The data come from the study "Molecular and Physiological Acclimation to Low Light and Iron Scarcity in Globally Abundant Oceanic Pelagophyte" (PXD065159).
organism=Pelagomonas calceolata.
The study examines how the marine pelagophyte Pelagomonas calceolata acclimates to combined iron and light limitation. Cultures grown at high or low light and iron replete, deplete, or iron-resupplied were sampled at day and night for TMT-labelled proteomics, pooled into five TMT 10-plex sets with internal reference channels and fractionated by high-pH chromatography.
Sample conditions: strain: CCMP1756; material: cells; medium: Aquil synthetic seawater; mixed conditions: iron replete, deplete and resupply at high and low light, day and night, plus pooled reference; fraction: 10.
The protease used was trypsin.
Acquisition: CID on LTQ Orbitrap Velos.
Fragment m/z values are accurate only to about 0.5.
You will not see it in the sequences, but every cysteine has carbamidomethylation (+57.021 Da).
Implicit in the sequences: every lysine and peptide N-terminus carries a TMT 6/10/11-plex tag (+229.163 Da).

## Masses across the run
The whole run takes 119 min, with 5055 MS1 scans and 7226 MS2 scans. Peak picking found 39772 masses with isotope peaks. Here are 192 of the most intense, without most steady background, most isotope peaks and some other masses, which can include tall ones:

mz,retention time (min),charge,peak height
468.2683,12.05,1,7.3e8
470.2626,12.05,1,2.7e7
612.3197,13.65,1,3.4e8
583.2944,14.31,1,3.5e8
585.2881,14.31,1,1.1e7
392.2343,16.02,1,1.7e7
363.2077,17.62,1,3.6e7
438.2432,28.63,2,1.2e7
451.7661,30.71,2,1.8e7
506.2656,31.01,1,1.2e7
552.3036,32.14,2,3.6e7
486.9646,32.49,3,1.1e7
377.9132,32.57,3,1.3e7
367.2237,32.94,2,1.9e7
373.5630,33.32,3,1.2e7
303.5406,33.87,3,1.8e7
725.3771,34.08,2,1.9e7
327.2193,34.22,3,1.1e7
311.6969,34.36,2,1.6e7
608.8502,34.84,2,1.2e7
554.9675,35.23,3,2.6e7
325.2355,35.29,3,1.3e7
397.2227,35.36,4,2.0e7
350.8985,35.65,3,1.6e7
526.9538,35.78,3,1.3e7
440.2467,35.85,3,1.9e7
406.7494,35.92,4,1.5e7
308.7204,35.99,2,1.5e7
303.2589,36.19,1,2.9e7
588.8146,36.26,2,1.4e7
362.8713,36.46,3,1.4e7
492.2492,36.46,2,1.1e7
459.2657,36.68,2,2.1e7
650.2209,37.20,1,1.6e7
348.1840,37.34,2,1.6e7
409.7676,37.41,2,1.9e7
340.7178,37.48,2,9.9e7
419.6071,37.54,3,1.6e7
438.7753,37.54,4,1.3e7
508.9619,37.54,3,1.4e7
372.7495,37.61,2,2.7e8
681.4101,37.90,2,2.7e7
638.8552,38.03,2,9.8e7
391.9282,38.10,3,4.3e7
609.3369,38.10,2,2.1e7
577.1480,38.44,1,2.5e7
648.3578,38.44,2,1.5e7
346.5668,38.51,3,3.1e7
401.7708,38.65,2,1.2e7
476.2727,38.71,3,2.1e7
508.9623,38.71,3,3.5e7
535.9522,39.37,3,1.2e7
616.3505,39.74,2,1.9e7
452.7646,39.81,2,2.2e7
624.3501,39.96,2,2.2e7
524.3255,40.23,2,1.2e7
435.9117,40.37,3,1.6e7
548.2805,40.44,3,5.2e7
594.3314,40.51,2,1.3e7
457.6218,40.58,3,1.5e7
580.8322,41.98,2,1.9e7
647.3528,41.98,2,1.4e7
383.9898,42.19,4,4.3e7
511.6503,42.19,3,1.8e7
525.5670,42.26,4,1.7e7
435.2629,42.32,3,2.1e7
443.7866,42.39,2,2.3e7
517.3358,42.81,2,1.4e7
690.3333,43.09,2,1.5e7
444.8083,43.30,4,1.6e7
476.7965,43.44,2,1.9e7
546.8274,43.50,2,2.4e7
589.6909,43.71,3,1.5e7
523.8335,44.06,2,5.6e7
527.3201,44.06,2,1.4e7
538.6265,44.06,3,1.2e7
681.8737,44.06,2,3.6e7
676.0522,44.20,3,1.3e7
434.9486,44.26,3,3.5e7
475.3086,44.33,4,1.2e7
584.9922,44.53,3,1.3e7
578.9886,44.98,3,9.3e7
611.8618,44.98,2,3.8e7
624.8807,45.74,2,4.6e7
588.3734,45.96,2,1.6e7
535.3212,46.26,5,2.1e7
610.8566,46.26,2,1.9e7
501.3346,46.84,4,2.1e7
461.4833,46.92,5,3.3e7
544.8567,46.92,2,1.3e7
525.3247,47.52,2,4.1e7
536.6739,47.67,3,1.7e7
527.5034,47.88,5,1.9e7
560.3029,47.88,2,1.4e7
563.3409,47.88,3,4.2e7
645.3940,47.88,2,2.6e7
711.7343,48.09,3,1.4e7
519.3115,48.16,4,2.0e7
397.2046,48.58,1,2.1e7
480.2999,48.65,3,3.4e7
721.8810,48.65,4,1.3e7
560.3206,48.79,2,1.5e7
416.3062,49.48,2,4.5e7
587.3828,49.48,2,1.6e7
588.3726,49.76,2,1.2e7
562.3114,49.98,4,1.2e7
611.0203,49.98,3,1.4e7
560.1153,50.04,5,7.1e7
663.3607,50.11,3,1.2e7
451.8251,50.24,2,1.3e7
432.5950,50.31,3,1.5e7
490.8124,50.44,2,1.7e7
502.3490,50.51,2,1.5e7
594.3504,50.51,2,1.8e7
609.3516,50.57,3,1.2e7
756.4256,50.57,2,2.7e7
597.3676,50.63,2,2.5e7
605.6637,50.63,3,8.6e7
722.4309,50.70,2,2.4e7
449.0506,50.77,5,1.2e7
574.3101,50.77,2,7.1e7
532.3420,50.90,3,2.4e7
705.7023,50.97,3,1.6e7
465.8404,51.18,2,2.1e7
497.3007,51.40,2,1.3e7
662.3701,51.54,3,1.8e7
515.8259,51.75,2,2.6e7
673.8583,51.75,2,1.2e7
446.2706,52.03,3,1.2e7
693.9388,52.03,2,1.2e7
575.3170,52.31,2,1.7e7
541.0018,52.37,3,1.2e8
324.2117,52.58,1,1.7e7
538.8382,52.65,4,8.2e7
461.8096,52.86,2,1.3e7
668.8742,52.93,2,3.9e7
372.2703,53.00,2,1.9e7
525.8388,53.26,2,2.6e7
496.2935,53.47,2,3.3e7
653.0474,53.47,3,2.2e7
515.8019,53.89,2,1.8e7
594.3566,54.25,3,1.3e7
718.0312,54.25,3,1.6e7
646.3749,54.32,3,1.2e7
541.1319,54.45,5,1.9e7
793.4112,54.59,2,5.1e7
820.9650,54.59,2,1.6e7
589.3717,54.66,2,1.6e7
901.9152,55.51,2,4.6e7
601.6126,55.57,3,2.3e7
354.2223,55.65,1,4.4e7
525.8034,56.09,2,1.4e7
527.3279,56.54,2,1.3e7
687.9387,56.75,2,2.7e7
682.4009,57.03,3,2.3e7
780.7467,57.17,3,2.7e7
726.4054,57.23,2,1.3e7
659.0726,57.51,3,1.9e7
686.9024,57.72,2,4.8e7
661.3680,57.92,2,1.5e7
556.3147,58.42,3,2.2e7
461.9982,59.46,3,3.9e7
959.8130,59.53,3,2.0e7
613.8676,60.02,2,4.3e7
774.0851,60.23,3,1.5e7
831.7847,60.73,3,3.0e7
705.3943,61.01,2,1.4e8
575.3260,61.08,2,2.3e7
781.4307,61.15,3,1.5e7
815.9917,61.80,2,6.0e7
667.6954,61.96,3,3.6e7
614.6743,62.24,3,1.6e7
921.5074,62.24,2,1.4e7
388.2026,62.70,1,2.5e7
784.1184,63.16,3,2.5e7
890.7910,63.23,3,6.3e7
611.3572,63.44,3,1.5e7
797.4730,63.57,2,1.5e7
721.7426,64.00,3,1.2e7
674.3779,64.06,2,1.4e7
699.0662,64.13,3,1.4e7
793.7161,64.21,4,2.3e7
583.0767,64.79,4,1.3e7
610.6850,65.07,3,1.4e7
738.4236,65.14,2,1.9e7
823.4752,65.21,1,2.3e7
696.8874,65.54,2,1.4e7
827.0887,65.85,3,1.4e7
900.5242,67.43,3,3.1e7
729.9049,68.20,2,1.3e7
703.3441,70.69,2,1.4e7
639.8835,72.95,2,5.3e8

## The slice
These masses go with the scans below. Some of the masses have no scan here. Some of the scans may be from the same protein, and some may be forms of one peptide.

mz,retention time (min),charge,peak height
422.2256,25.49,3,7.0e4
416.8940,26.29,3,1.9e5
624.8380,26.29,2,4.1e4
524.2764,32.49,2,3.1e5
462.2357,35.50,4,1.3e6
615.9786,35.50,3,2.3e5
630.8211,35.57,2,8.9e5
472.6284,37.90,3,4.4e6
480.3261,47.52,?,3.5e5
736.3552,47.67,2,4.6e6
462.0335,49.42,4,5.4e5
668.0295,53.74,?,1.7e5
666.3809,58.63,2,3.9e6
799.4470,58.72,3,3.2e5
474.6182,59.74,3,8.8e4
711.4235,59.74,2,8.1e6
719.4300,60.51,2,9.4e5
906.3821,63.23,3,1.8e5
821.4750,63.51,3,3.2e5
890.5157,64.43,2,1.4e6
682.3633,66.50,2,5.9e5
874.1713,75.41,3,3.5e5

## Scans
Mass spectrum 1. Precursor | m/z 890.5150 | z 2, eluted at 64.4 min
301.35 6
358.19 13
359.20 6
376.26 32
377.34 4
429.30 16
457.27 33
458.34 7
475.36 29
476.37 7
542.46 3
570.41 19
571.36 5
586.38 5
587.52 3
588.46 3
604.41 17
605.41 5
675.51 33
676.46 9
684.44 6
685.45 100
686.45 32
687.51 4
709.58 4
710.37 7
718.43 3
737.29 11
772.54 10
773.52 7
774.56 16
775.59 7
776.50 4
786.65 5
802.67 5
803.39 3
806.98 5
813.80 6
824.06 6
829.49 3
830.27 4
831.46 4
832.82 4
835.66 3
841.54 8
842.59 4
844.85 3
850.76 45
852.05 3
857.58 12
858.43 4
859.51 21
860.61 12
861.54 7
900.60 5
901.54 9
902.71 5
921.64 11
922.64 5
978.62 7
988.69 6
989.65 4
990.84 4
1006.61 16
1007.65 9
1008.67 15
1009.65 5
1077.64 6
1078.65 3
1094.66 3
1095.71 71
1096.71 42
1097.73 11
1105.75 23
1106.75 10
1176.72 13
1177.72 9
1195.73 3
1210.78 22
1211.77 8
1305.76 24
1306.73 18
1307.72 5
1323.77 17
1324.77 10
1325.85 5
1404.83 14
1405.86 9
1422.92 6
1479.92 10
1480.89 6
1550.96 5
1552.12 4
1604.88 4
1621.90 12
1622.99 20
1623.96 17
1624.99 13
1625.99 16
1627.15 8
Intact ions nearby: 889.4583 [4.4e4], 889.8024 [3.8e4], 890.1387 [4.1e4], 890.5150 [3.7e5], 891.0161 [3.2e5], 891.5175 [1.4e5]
Matches:
  AGVLDSSFVAEVK [almost certain, 99%]
Protein: Acetohydroxy-acid reductoisomerase (PCAL00307_LOCUS5007, A0A7S4E4Z7)
Interpreted peaks:
301.35	b1
358.19	b2
376.26	y1
377.34	y1 13C
429.30	a3
457.27	b3
475.36	y2
476.37	y2 13C
542.46	a4
570.41	b4
571.36	b4 13C
586.38	y3-H2O
604.41	y3
605.41	y3 13C
675.51	y4
676.46	y4 13C
685.45	b5
686.45	b5 13C
772.54	b6
774.56	y5
775.59	y5 13C
841.54	b7-H2O
842.59	b7-H2O 13C
859.51	b7
860.61	b7 13C
921.64	y6
922.64	y6 13C
978.62	a8
988.69	b8-H2O
989.65	b8-H2O 13C
1006.61	b8
1007.65	b8 13C
1008.67	y7
1009.65	y7 13C
1095.71	y8
1096.71	y8 13C
1105.75	b9
1106.75	b9 13C
1176.72	b10
1177.72	b10 13C
1210.78	y9
1211.77	y9 13C
1305.76	b11
1323.77	y10
1324.77	y10 13C
1404.83	b12
1422.92	y11
1479.92	y12
1480.89	y12 13C

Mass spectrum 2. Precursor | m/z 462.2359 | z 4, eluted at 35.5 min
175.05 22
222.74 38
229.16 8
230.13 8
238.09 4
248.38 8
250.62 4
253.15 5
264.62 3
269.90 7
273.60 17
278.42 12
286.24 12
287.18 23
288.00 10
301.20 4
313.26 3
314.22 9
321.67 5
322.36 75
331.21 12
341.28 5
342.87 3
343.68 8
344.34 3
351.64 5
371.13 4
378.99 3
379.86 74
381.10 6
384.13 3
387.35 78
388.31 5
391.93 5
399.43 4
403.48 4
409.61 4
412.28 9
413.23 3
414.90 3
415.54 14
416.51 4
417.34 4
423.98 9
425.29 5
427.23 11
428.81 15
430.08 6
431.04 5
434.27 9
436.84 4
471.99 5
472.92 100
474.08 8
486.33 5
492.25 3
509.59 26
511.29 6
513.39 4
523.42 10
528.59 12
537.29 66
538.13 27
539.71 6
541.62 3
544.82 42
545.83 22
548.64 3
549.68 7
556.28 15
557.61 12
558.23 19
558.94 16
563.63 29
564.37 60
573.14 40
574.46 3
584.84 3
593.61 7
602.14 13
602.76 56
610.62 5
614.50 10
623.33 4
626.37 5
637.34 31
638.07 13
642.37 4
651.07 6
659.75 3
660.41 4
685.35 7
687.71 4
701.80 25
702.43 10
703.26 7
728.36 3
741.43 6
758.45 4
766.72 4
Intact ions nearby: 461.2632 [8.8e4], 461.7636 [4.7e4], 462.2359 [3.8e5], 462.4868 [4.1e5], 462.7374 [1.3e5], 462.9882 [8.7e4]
Matches:
  ARADDADEAEELRR [almost certain, 99%]
Protein: RxLR effector protein (PECAL_2P01000, A0A8J2WG66)
Interpreted peaks:
175.05	y1
222.74	y3++
229.16	b2++
287.18	y4++
301.20	b1
314.22	y2-NH3
322.36	b4++
331.21	y2
379.86	b5++
387.35	y6++
415.54	b6++
427.23	y3-NH3
472.92	b7++
509.59	y8++
537.29	b8++
544.82	y9++
556.28	y4-NH3
558.23	b13+++
573.14	b9++ or y4
602.76	y10++
637.34	b10++
701.80	b11++
702.43	y5

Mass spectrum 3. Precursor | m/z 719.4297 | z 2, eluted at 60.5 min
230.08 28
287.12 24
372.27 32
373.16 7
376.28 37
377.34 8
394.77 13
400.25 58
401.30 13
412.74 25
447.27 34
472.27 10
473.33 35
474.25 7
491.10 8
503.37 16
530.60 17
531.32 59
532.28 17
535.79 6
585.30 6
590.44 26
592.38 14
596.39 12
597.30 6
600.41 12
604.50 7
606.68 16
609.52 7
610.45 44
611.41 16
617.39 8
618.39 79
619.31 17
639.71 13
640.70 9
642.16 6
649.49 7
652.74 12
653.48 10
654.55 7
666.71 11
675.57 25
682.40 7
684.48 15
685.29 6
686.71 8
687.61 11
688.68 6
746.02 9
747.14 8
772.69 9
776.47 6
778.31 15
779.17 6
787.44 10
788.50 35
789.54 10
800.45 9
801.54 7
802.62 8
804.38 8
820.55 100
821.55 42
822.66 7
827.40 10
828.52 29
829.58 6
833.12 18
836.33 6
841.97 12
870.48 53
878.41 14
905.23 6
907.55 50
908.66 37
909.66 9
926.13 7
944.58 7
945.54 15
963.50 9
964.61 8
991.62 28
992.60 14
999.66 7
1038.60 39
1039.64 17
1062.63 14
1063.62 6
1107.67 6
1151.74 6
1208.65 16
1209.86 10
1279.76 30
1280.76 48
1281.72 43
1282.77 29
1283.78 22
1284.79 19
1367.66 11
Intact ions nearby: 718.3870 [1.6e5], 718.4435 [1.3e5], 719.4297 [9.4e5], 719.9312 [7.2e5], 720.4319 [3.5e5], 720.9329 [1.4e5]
Matches:
  GIMSPLYAK [almost certain, 99%]
Protein: Acetohydroxy-acid reductoisomerase (PCAL00307_LOCUS5007, A0A7S4E4Z7)
Interpreted peaks:
287.12	b1
372.27	a2
376.28	y1
377.34	y1 13C
400.25	b2
401.30	b2 13C
447.27	y2
503.37	a3
531.32	b3
532.28	b3 13C
592.38	y3-H2O
600.41	b4-H2O
610.45	y3
611.41	y3 13C
618.39	b4
619.31	b4 13C
820.55	y5
821.55	y5 13C
828.52	b6
829.58	b6 13C
907.55	y6
908.66	y6 13C
991.62	b7
992.60	b7 13C
1038.60	y7
1039.64	y7 13C
1062.63	b8
1063.62	b8 13C
1151.74	y8

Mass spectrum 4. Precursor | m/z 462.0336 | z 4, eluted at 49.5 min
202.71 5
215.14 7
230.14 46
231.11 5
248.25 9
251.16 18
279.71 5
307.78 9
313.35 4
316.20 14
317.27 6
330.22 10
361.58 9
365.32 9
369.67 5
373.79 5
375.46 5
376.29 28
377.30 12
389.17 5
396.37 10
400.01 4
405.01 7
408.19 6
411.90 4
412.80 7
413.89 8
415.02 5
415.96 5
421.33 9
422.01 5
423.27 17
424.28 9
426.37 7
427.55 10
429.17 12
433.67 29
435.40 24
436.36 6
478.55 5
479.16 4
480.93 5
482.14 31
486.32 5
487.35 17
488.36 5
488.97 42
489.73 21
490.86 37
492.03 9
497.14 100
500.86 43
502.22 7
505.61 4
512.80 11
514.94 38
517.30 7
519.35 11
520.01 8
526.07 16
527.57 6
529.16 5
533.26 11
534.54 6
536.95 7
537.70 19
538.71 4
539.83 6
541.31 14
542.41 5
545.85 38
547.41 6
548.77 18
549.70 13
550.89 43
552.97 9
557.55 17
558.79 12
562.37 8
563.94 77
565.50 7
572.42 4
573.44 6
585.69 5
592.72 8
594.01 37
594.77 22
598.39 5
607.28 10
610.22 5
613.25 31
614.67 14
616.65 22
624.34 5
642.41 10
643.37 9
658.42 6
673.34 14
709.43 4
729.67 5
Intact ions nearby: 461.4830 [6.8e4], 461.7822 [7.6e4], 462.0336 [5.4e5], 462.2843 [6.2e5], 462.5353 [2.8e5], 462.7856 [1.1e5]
Matches:
  RDGTPLMVITRK [almost certain, 99%]
Protein: Large ribosomal subunit protein eL24-related N-terminal domain-containing protein (PECAL_4P14900, A0A8J2SVR1)
Interpreted peaks:
251.16	b2++
330.22	b4++
376.29	y1
435.40	b6++
488.97	y6++
490.86	b11+++
500.86	b7++
541.31	b3-NH3 or b8-H2O++
545.85	y7++
594.01	y8++

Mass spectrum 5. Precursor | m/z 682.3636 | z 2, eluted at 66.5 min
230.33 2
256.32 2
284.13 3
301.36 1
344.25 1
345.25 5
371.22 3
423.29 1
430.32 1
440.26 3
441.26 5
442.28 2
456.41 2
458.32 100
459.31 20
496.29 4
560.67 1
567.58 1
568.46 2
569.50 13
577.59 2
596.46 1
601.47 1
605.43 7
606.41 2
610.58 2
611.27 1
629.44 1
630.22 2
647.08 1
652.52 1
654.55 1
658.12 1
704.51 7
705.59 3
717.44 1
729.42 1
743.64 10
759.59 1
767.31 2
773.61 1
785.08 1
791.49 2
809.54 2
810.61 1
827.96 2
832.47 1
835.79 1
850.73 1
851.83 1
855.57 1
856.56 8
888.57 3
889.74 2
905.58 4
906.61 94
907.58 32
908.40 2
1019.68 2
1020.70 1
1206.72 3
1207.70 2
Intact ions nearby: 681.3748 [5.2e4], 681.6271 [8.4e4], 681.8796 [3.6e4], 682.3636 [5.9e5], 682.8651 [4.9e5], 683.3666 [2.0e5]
Matches:
  DLFVSDPWR [almost certain, 98%]
Protein: Uncharacterized protein (PECAL_2P08740, A0A8J2SAP1)
Interpreted peaks:
345.25	b1
371.22	y6-H2O++
441.26	y3-NH3
442.28	y3-NH3 13C
458.32	y3 or b2
605.43	b3
606.41	b3 13C
704.51	b4
705.59	b4 13C
906.61	y7
907.58	y7 13C
1019.68	y8
1020.70	y8 13C

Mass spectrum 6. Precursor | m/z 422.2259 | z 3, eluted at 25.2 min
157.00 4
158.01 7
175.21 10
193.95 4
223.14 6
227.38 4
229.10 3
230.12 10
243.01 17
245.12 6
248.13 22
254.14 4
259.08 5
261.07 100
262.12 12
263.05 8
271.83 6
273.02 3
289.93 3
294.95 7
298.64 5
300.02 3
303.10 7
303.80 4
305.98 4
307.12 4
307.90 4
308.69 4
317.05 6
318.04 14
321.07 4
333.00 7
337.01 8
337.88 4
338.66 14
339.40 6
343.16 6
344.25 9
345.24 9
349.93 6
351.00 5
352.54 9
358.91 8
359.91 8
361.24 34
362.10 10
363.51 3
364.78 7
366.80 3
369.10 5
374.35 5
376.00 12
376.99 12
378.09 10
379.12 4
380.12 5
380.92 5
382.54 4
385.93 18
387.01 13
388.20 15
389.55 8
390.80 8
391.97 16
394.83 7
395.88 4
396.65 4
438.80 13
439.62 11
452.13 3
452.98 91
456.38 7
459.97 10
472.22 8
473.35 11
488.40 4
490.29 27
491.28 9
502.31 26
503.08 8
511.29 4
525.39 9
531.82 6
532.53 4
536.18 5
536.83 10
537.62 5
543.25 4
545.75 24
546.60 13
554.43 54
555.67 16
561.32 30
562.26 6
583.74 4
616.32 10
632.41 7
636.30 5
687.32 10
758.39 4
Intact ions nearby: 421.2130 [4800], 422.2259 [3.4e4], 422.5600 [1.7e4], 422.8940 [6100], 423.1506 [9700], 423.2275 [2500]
Matches:
  RSCAAEVSR [almost certain, 99%]
Protein: J domain-containing protein (PECAL_1P01420, A0A8J2WW62)
Interpreted peaks:
175.21	y1
262.12	y2
361.24	y3
362.10	y3 13C
452.98	b6++
473.35	b2
490.29	y4
491.28	y4 13C
502.31	b7++
536.83	b8-H2O++
545.75	b8++
561.32	y5
562.26	y5 13C
616.32	b3-NH3
632.41	y6

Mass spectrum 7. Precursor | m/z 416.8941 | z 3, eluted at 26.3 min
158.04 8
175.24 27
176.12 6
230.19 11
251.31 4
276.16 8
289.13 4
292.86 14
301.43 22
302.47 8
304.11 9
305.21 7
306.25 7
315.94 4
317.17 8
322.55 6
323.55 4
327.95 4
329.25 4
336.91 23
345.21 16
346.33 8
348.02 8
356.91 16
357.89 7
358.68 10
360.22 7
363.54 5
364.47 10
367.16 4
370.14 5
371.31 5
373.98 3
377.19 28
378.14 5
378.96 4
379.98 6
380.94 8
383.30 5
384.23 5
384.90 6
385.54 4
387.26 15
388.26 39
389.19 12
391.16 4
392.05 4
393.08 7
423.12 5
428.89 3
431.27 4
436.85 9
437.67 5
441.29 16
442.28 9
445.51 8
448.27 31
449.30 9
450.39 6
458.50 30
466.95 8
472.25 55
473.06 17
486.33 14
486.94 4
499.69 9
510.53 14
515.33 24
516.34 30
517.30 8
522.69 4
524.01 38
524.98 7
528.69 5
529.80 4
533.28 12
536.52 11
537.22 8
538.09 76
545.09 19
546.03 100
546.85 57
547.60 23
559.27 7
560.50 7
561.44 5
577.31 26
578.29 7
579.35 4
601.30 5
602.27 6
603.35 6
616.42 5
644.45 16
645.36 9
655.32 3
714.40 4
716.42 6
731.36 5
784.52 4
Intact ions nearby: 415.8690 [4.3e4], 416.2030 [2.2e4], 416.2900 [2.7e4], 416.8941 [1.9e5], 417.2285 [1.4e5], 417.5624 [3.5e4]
Matches:
  SAQREAAMR [almost certain, 98%]
Protein: Large ribosomal subunit protein eL24-related N-terminal domain-containing protein (PECAL_4P14900, A0A8J2SVR1)
Interpreted peaks:
175.24	y1
306.25	y2
317.17	b1
336.91	b4++
377.19	y3
378.14	y3 13C
388.26	b2
389.19	b2 13C
436.85	b6++
448.27	y4
449.30	y4 13C
472.25	b7++
516.34	b3
517.30	b3 13C
538.09	b8++
577.31	y5
578.29	y5 13C

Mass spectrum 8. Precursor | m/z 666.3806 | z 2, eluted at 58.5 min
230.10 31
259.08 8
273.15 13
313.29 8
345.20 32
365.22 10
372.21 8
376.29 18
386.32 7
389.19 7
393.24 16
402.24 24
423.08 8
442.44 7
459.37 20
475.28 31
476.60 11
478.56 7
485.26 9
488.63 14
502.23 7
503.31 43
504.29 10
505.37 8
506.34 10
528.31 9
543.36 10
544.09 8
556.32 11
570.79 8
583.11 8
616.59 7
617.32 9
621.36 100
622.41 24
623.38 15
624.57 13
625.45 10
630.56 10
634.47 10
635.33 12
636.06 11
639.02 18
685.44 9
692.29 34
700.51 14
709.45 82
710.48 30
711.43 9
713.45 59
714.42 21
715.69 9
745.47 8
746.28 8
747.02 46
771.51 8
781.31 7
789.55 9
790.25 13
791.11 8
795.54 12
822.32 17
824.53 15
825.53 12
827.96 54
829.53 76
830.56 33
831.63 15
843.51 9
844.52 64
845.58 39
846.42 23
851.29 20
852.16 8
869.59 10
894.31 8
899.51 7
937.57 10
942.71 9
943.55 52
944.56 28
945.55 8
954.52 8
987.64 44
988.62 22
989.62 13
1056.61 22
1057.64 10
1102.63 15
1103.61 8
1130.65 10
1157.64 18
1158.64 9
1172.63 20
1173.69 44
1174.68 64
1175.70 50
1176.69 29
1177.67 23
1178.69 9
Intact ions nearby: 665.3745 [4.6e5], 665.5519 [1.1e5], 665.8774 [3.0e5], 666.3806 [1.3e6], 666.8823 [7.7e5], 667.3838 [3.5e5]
Matches:
  DGTPLMVITR [highly likely, 95%]
Protein: Large ribosomal subunit protein eL24-related N-terminal domain-containing protein (PECAL_4P14900, A0A8J2SVR1)
Interpreted peaks:
259.08	y2-NH3
345.20	b1
372.21	y3-NH3
389.19	y3
402.24	b2
475.28	a3
485.26	b3-H2O
503.31	b3
504.29	b3 13C
713.45	b5
829.53	y7
830.56	y7 13C
844.52	b6
845.58	b6 13C
943.55	b7
944.56	b7 13C
987.64	y9
988.62	y9 13C
1056.61	b8
1057.64	b8 13C
1157.64	b9
1158.64	b9 13C

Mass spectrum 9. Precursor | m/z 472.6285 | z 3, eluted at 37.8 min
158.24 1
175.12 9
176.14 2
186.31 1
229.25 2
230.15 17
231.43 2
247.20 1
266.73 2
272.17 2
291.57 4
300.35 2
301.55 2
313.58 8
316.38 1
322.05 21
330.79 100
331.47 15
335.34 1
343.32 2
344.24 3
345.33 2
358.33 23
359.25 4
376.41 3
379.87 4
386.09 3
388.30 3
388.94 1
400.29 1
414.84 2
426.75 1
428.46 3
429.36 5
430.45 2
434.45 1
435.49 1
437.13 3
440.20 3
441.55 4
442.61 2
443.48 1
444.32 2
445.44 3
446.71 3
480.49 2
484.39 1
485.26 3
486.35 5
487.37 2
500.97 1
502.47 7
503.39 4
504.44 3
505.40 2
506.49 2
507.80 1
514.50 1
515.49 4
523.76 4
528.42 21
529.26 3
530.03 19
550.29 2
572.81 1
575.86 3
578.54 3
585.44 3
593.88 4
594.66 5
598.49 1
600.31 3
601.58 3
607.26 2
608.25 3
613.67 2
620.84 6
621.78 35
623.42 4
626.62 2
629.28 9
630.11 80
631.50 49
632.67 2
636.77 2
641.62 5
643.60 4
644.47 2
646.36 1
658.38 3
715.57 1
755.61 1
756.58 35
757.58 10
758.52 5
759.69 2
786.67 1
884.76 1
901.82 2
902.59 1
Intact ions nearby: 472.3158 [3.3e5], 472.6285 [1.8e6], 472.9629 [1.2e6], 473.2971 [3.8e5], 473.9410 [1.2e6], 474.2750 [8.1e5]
Matches:
  QVAIDQKR [almost certain, 99%]
Protein: Acetohydroxy-acid reductoisomerase (PCAL00307_LOCUS5007, A0A7S4E4Z7)
Interpreted peaks:
175.12	y1
330.79	y3++
358.33	b1
359.25	b1 13C
388.30	y4++
429.36	a2
528.42	b3
529.26	b3 13C
530.03	y7++
621.78	b7++
641.62	b4
756.58	b5
757.58	b5 13C

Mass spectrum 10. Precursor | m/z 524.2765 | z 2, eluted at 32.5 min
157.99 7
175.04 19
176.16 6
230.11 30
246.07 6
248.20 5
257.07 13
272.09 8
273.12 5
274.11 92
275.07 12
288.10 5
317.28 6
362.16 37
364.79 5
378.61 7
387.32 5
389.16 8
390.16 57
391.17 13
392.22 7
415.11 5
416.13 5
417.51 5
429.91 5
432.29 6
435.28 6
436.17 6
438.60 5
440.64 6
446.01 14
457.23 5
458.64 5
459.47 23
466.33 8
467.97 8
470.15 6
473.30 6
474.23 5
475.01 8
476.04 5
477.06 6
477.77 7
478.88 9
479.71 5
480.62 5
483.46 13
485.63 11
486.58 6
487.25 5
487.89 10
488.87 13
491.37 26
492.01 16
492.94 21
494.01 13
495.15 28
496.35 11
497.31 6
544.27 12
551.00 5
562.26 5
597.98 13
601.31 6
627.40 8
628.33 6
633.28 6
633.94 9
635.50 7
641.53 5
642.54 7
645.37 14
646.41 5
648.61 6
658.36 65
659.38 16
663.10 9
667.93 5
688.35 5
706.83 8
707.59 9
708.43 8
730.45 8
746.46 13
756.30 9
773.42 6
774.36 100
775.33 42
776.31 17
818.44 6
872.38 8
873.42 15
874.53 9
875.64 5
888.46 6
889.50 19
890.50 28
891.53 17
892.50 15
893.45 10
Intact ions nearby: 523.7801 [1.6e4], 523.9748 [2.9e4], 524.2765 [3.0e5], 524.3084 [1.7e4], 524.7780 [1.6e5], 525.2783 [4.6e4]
Matches:
  CPGTEVR [highly likely, 95%]
Protein: Acetohydroxy-acid reductoisomerase (PCAL00307_LOCUS5007, A0A7S4E4Z7)
Interpreted peaks:
175.04	y1
274.11	y2
362.16	a1
390.16	b1
391.17	b1 13C
544.27	b3
645.37	b4
646.41	b4 13C
658.36	y6
659.38	y6 13C
756.30	b5-H2O
774.36	b5
775.33	b5 13C
873.42	b6
874.53	b6 13C

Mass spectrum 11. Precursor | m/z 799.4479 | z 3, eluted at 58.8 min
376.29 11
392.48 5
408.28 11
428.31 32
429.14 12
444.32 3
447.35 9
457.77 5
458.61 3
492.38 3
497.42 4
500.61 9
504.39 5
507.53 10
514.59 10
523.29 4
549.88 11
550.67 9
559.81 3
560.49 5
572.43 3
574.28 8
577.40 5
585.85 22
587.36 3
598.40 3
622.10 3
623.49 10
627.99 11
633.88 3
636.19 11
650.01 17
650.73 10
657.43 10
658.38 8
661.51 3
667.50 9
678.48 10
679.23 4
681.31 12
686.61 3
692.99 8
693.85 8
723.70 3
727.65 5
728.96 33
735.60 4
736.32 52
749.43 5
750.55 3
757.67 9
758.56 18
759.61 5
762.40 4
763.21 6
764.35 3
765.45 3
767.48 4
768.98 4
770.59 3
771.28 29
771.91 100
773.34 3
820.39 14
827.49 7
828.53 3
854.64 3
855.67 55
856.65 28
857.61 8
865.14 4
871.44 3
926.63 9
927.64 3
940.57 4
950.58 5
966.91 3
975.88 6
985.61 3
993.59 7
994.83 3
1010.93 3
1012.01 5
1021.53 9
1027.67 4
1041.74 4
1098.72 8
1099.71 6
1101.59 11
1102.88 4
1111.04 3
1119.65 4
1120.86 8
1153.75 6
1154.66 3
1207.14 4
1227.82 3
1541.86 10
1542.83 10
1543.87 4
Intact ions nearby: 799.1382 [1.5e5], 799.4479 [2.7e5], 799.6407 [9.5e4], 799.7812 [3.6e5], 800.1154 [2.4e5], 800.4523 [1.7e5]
Matches:
  TLFHEGLAAEGDAPPTLAK [almost certain, 99%]
Protein: RxLR effector protein (PECAL_2P01000, A0A8J2WG66)
Interpreted peaks:
376.29	y1
428.31	y6++
444.32	b2
447.35	y2
514.59	b7++
549.88	y9++ or b8++
560.49	y3
650.01	b10++ or y11++
661.51	y4
678.48	b11++
736.32	b12++
758.56	y5
759.61	y5 13C
770.59	y14++
820.39	b14++
855.67	y6
856.65	y6 13C
926.63	y7
927.64	y7 13C
1027.67	b7
1041.74	y8
1227.82	y10
1541.86	b13
1542.83	b13 13C

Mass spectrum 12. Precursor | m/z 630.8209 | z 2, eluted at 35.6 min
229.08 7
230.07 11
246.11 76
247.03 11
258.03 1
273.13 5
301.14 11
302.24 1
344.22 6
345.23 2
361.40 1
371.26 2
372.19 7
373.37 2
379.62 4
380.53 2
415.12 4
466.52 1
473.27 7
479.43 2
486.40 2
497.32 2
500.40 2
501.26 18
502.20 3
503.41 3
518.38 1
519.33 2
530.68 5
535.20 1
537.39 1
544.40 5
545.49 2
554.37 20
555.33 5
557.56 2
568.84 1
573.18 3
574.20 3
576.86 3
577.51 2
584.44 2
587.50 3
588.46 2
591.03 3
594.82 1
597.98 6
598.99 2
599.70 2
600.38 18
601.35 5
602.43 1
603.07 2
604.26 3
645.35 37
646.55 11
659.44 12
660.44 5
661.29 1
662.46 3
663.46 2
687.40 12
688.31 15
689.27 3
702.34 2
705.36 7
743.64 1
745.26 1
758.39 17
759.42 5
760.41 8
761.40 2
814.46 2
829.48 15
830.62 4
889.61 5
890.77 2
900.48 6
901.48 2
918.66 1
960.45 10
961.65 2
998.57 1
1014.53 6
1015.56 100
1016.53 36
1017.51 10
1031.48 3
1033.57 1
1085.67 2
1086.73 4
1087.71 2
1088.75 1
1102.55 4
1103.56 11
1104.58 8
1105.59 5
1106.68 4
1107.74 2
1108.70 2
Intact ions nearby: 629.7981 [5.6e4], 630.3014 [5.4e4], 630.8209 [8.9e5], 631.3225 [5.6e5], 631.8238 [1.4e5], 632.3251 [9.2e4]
Matches:
  AAEDAAAADAR [almost certain, 99%]
Protein: Uncharacterized protein (PECAL_1P27400, A0A8J2SCX0)
Interpreted peaks:
246.11	y2
273.13	a1
301.14	b1
372.19	b2
373.37	b2 13C
473.27	a3
501.26	b3
502.20	b3 13C
503.41	y5
645.35	y7
646.55	y7 13C
659.44	a5
687.40	b5
758.39	b6
759.42	b6 13C
760.41	y8
761.40	y8 13C
829.48	b7
830.62	b7 13C
900.48	b8
901.48	b8 13C
960.45	y10
961.65	y10 13C
1015.56	b9
1016.53	b9 13C

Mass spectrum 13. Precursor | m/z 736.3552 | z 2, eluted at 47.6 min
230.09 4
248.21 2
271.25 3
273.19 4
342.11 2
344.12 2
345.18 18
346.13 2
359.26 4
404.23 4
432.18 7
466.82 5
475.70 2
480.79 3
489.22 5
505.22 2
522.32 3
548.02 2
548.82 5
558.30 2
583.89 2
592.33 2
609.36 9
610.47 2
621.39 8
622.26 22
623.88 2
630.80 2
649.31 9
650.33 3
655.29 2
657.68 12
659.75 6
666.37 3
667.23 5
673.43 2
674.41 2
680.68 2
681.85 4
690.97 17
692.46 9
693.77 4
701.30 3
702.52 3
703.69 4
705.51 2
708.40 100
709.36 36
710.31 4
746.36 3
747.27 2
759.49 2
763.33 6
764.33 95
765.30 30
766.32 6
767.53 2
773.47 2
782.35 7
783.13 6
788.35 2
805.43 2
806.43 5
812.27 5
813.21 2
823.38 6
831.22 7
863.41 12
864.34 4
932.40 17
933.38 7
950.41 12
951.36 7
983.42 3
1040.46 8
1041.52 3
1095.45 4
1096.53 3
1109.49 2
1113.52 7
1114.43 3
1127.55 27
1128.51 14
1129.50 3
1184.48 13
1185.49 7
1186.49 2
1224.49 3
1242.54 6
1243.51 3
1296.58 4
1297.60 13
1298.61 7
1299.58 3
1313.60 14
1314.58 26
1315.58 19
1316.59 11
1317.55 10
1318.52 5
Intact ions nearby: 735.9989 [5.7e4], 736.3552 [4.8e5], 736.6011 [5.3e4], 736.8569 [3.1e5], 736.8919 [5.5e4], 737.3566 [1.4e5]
Matches:
  DSGCDVSYALR [almost certain, 99%]
Protein: Acetohydroxy-acid reductoisomerase (PCAL00307_LOCUS5007, A0A7S4E4Z7)
Interpreted peaks:
271.25	y2-NH3
345.18	b1
359.26	y3
404.23	a2
432.18	b2
489.22	b3
522.32	y4
592.33	y5-NH3
609.36	y5
610.47	y5 13C
621.39	a4
649.31	b4
650.33	b4 13C
708.40	y6
709.36	y6 13C
746.36	b5-H2O
747.27	b5-H2O 13C
764.33	b5
765.30	b5 13C
805.43	y7-H2O
806.43	y7-NH3
823.38	y7
863.41	b6
864.34	b6 13C
932.40	b7-H2O
933.38	b7-H2O 13C
950.41	b7
951.36	b7 13C
983.42	y8
1040.46	y9
1041.52	y9 13C
1095.45	b8-H2O
1096.53	b8-H2O 13C
1109.49	y10-H2O
1113.52	b8
1114.43	b8 13C
1127.55	y10
1128.51	y10 13C
1184.48	b9
1185.49	b9 13C
1297.60	b10
1298.61	b10 13C

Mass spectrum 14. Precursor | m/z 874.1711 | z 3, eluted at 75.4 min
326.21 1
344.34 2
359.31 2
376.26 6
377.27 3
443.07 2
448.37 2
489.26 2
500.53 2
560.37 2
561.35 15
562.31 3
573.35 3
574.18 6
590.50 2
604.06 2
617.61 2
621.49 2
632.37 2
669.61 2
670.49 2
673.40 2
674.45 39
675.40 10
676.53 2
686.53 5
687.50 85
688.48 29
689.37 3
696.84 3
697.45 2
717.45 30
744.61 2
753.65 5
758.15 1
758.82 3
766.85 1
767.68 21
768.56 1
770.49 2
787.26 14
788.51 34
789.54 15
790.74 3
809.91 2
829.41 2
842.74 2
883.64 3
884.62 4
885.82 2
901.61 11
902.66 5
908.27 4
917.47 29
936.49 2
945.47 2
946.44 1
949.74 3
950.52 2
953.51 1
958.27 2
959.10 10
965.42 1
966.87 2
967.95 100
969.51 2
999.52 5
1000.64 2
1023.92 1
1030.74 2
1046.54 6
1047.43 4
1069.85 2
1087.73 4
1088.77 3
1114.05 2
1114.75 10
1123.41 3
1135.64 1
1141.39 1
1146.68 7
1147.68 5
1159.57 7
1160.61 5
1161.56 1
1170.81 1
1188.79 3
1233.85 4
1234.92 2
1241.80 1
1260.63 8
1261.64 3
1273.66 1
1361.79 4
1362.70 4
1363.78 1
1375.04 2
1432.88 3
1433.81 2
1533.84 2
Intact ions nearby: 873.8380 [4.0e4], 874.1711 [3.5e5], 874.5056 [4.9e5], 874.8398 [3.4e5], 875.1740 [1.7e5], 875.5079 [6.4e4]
Matches:
  FAILPLDFSQATGELTPTLK [almost certain, 99%]
Protein: AMP-dependent synthetase/ligase domain-containing protein (PCAL00307_LOCUS14965, A0A7S4A077)
Interpreted peaks:
376.26	y1
448.37	b2
561.35	b3
562.31	b3 13C
573.35	y3-NH3
590.50	y3
674.45	b4
675.40	b4 13C
687.50	y4
688.48	y4 13C
767.68	b12++
787.26	b13-H2O++
788.51	y5
789.54	y5 13C
883.64	y6-H2O
901.61	y6
902.66	y6 13C
917.47	b15++
967.95	b16++
999.52	b7
1000.64	b7 13C
1087.73	y8
1088.77	y8 13C
1146.68	b8
1147.68	b8 13C
1188.79	y9
1233.85	b9
1234.92	b9 13C
1361.79	b10
1362.70	b10 13C
1432.88	b11
1433.81	b11 13C
1533.84	b12

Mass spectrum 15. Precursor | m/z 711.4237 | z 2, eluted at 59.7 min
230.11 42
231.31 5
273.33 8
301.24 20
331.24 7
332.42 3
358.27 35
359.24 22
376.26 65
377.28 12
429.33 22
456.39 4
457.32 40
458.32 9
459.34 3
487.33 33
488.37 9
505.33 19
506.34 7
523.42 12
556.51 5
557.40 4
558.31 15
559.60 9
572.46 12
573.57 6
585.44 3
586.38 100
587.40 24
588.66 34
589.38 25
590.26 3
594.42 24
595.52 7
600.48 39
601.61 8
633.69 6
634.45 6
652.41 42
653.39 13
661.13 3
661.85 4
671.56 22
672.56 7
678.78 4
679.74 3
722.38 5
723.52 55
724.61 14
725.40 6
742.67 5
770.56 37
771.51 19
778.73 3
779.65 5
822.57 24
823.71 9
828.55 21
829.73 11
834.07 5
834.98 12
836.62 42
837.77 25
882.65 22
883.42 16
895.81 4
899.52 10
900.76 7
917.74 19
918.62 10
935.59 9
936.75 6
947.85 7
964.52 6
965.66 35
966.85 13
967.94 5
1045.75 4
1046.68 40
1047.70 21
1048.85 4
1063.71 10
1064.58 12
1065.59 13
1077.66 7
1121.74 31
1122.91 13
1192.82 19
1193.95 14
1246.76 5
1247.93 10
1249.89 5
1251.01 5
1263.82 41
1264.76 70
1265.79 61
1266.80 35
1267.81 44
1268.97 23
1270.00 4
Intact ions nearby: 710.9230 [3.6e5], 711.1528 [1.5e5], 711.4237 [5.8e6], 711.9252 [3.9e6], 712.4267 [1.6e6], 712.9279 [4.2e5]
Matches:
  AGVELAFEK [almost certain, 99%]
Protein: Acetohydroxy-acid reductoisomerase (PCAL00307_LOCUS5007, A0A7S4E4Z7)
Interpreted peaks:
273.33	a1
301.24	b1
358.27	b2
376.26	y1
377.28	y1 13C
429.33	a3
457.32	b3
458.32	b3 13C
505.33	y2
506.34	y2 13C
586.38	b4
587.40	b4 13C
634.45	y3-H2O
652.41	y3
653.39	y3 13C
671.56	a5
723.52	y4
724.61	y4 13C
770.56	b6
771.51	b6 13C
836.62	y5
837.77	y5 13C
899.52	b7-H2O
917.74	b7
918.62	b7 13C
965.66	y6
966.85	y6 13C
1046.68	b8
1064.58	y7
1121.74	y8
1122.91	y8 13C

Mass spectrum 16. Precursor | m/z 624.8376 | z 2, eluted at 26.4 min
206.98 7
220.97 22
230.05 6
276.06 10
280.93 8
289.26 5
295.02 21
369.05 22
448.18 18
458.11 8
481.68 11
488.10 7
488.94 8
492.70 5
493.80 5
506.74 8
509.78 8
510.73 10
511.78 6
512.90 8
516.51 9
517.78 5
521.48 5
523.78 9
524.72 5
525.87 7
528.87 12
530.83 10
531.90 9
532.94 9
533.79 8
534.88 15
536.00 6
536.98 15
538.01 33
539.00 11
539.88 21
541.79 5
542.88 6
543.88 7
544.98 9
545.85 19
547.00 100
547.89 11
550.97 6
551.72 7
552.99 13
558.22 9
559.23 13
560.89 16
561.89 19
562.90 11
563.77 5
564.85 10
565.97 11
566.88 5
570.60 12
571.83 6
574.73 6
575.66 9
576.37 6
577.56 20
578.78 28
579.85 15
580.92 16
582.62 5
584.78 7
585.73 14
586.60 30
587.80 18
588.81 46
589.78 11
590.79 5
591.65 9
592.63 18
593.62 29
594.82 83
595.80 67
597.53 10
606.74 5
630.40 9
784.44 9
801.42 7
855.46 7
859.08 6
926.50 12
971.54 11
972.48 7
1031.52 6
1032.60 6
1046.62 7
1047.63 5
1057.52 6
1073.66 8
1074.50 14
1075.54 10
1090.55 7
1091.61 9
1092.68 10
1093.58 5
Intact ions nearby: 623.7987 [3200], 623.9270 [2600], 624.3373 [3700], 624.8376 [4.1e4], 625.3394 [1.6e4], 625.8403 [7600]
Matches:
  SAQREAAMR [about even, 40%]
  other [about even, 60%]
Protein: Large ribosomal subunit protein eL24-related N-terminal domain-containing protein (PECAL_4P14900, A0A8J2SVR1), if the peptide is right
Interpreted peaks:
448.18	y4
538.01	b8++
559.23	y5-H2O
784.44	b5-NH3
801.42	b5
855.46	b6-NH3
926.50	b7-NH3
1057.52	b8-NH3
1074.50	b8
1075.54	b8 13C

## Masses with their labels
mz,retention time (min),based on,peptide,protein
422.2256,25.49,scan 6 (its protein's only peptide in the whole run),RSCAAEVSR,J domain-containing protein (A0A8J2WW62) (rests on one peptide)
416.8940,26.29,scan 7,SAQREAAMR,Large ribosomal subunit protein eL24-related N-terminal domain-containing protein (A0A8J2SVR1)
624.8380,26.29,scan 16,SAQREAAMR (only a guess),"Large ribosomal subunit protein eL24-related N-terminal domain-containing protein (A0A8J2SVR1), if the peptide is right"
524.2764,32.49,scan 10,CPGTEVR,Acetohydroxy-acid reductoisomerase (A0A7S4E4Z7)
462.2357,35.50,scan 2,ARADDADEAEELRR,RxLR effector protein (A0A8J2WG66)
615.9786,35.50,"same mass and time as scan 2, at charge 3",ARADDADEAEELRR,RxLR effector protein (A0A8J2WG66)
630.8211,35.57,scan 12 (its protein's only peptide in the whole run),AAEDAAAADAR,Uncharacterized protein (A0A8J2SCX0) (rests on one peptide)
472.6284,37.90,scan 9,QVAIDQKR,Acetohydroxy-acid reductoisomerase (A0A7S4E4Z7)
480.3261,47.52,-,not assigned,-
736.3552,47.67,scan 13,DSGCDVSYALR,Acetohydroxy-acid reductoisomerase (A0A7S4E4Z7)
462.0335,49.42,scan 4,RDGTPLMVITRK,Large ribosomal subunit protein eL24-related N-terminal domain-containing protein (A0A8J2SVR1)
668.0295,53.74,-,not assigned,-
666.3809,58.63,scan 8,DGTPLMVITR,Large ribosomal subunit protein eL24-related N-terminal domain-containing protein (A0A8J2SVR1)
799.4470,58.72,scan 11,TLFHEGLAAEGDAPPTLAK,RxLR effector protein (A0A8J2WG66)
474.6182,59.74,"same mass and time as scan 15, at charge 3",AGVELAFEK,Acetohydroxy-acid reductoisomerase (A0A7S4E4Z7)
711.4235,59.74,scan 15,AGVELAFEK,Acetohydroxy-acid reductoisomerase (A0A7S4E4Z7)
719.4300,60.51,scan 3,GIMSPLYAK,Acetohydroxy-acid reductoisomerase (A0A7S4E4Z7)
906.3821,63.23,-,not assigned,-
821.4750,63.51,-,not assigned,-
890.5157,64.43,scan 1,AGVLDSSFVAEVK,Acetohydroxy-acid reductoisomerase (A0A7S4E4Z7)
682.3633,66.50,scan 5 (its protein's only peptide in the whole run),DLFVSDPWR,Uncharacterized protein (A0A8J2SAP1) (rests on one peptide)
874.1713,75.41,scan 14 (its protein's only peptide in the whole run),FAILPLDFSQATGELTPTLK,AMP-dependent synthetase/ligase domain-containing protein (A0A7S4A077) (rests on one peptide)

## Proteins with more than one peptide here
- Scans 1, 3, 9, 10, 13 and 15: 6 peptides of Acetohydroxy-acid reductoisomerase (PCAL00307_LOCUS5007, A0A7S4E4Z7). These scans cover residues 129-147, 227-233, 274-286, 365-373 and 438-446 of its 584 residues.
- Scans 2 and 11: 2 peptides of RxLR effector protein (PECAL_2P01000, A0A8J2WG66). These scans cover residues 37-50 and 85-103 of its 142 residues.
- Scans 4, 7 and 8: 3 peptides of Large ribosomal subunit protein eL24-related N-terminal domain-containing protein (PECAL_4P14900, A0A8J2SVR1). These scans cover residues 26-37 and 104-112 of its 155 residues. Scan 16 may belong here too.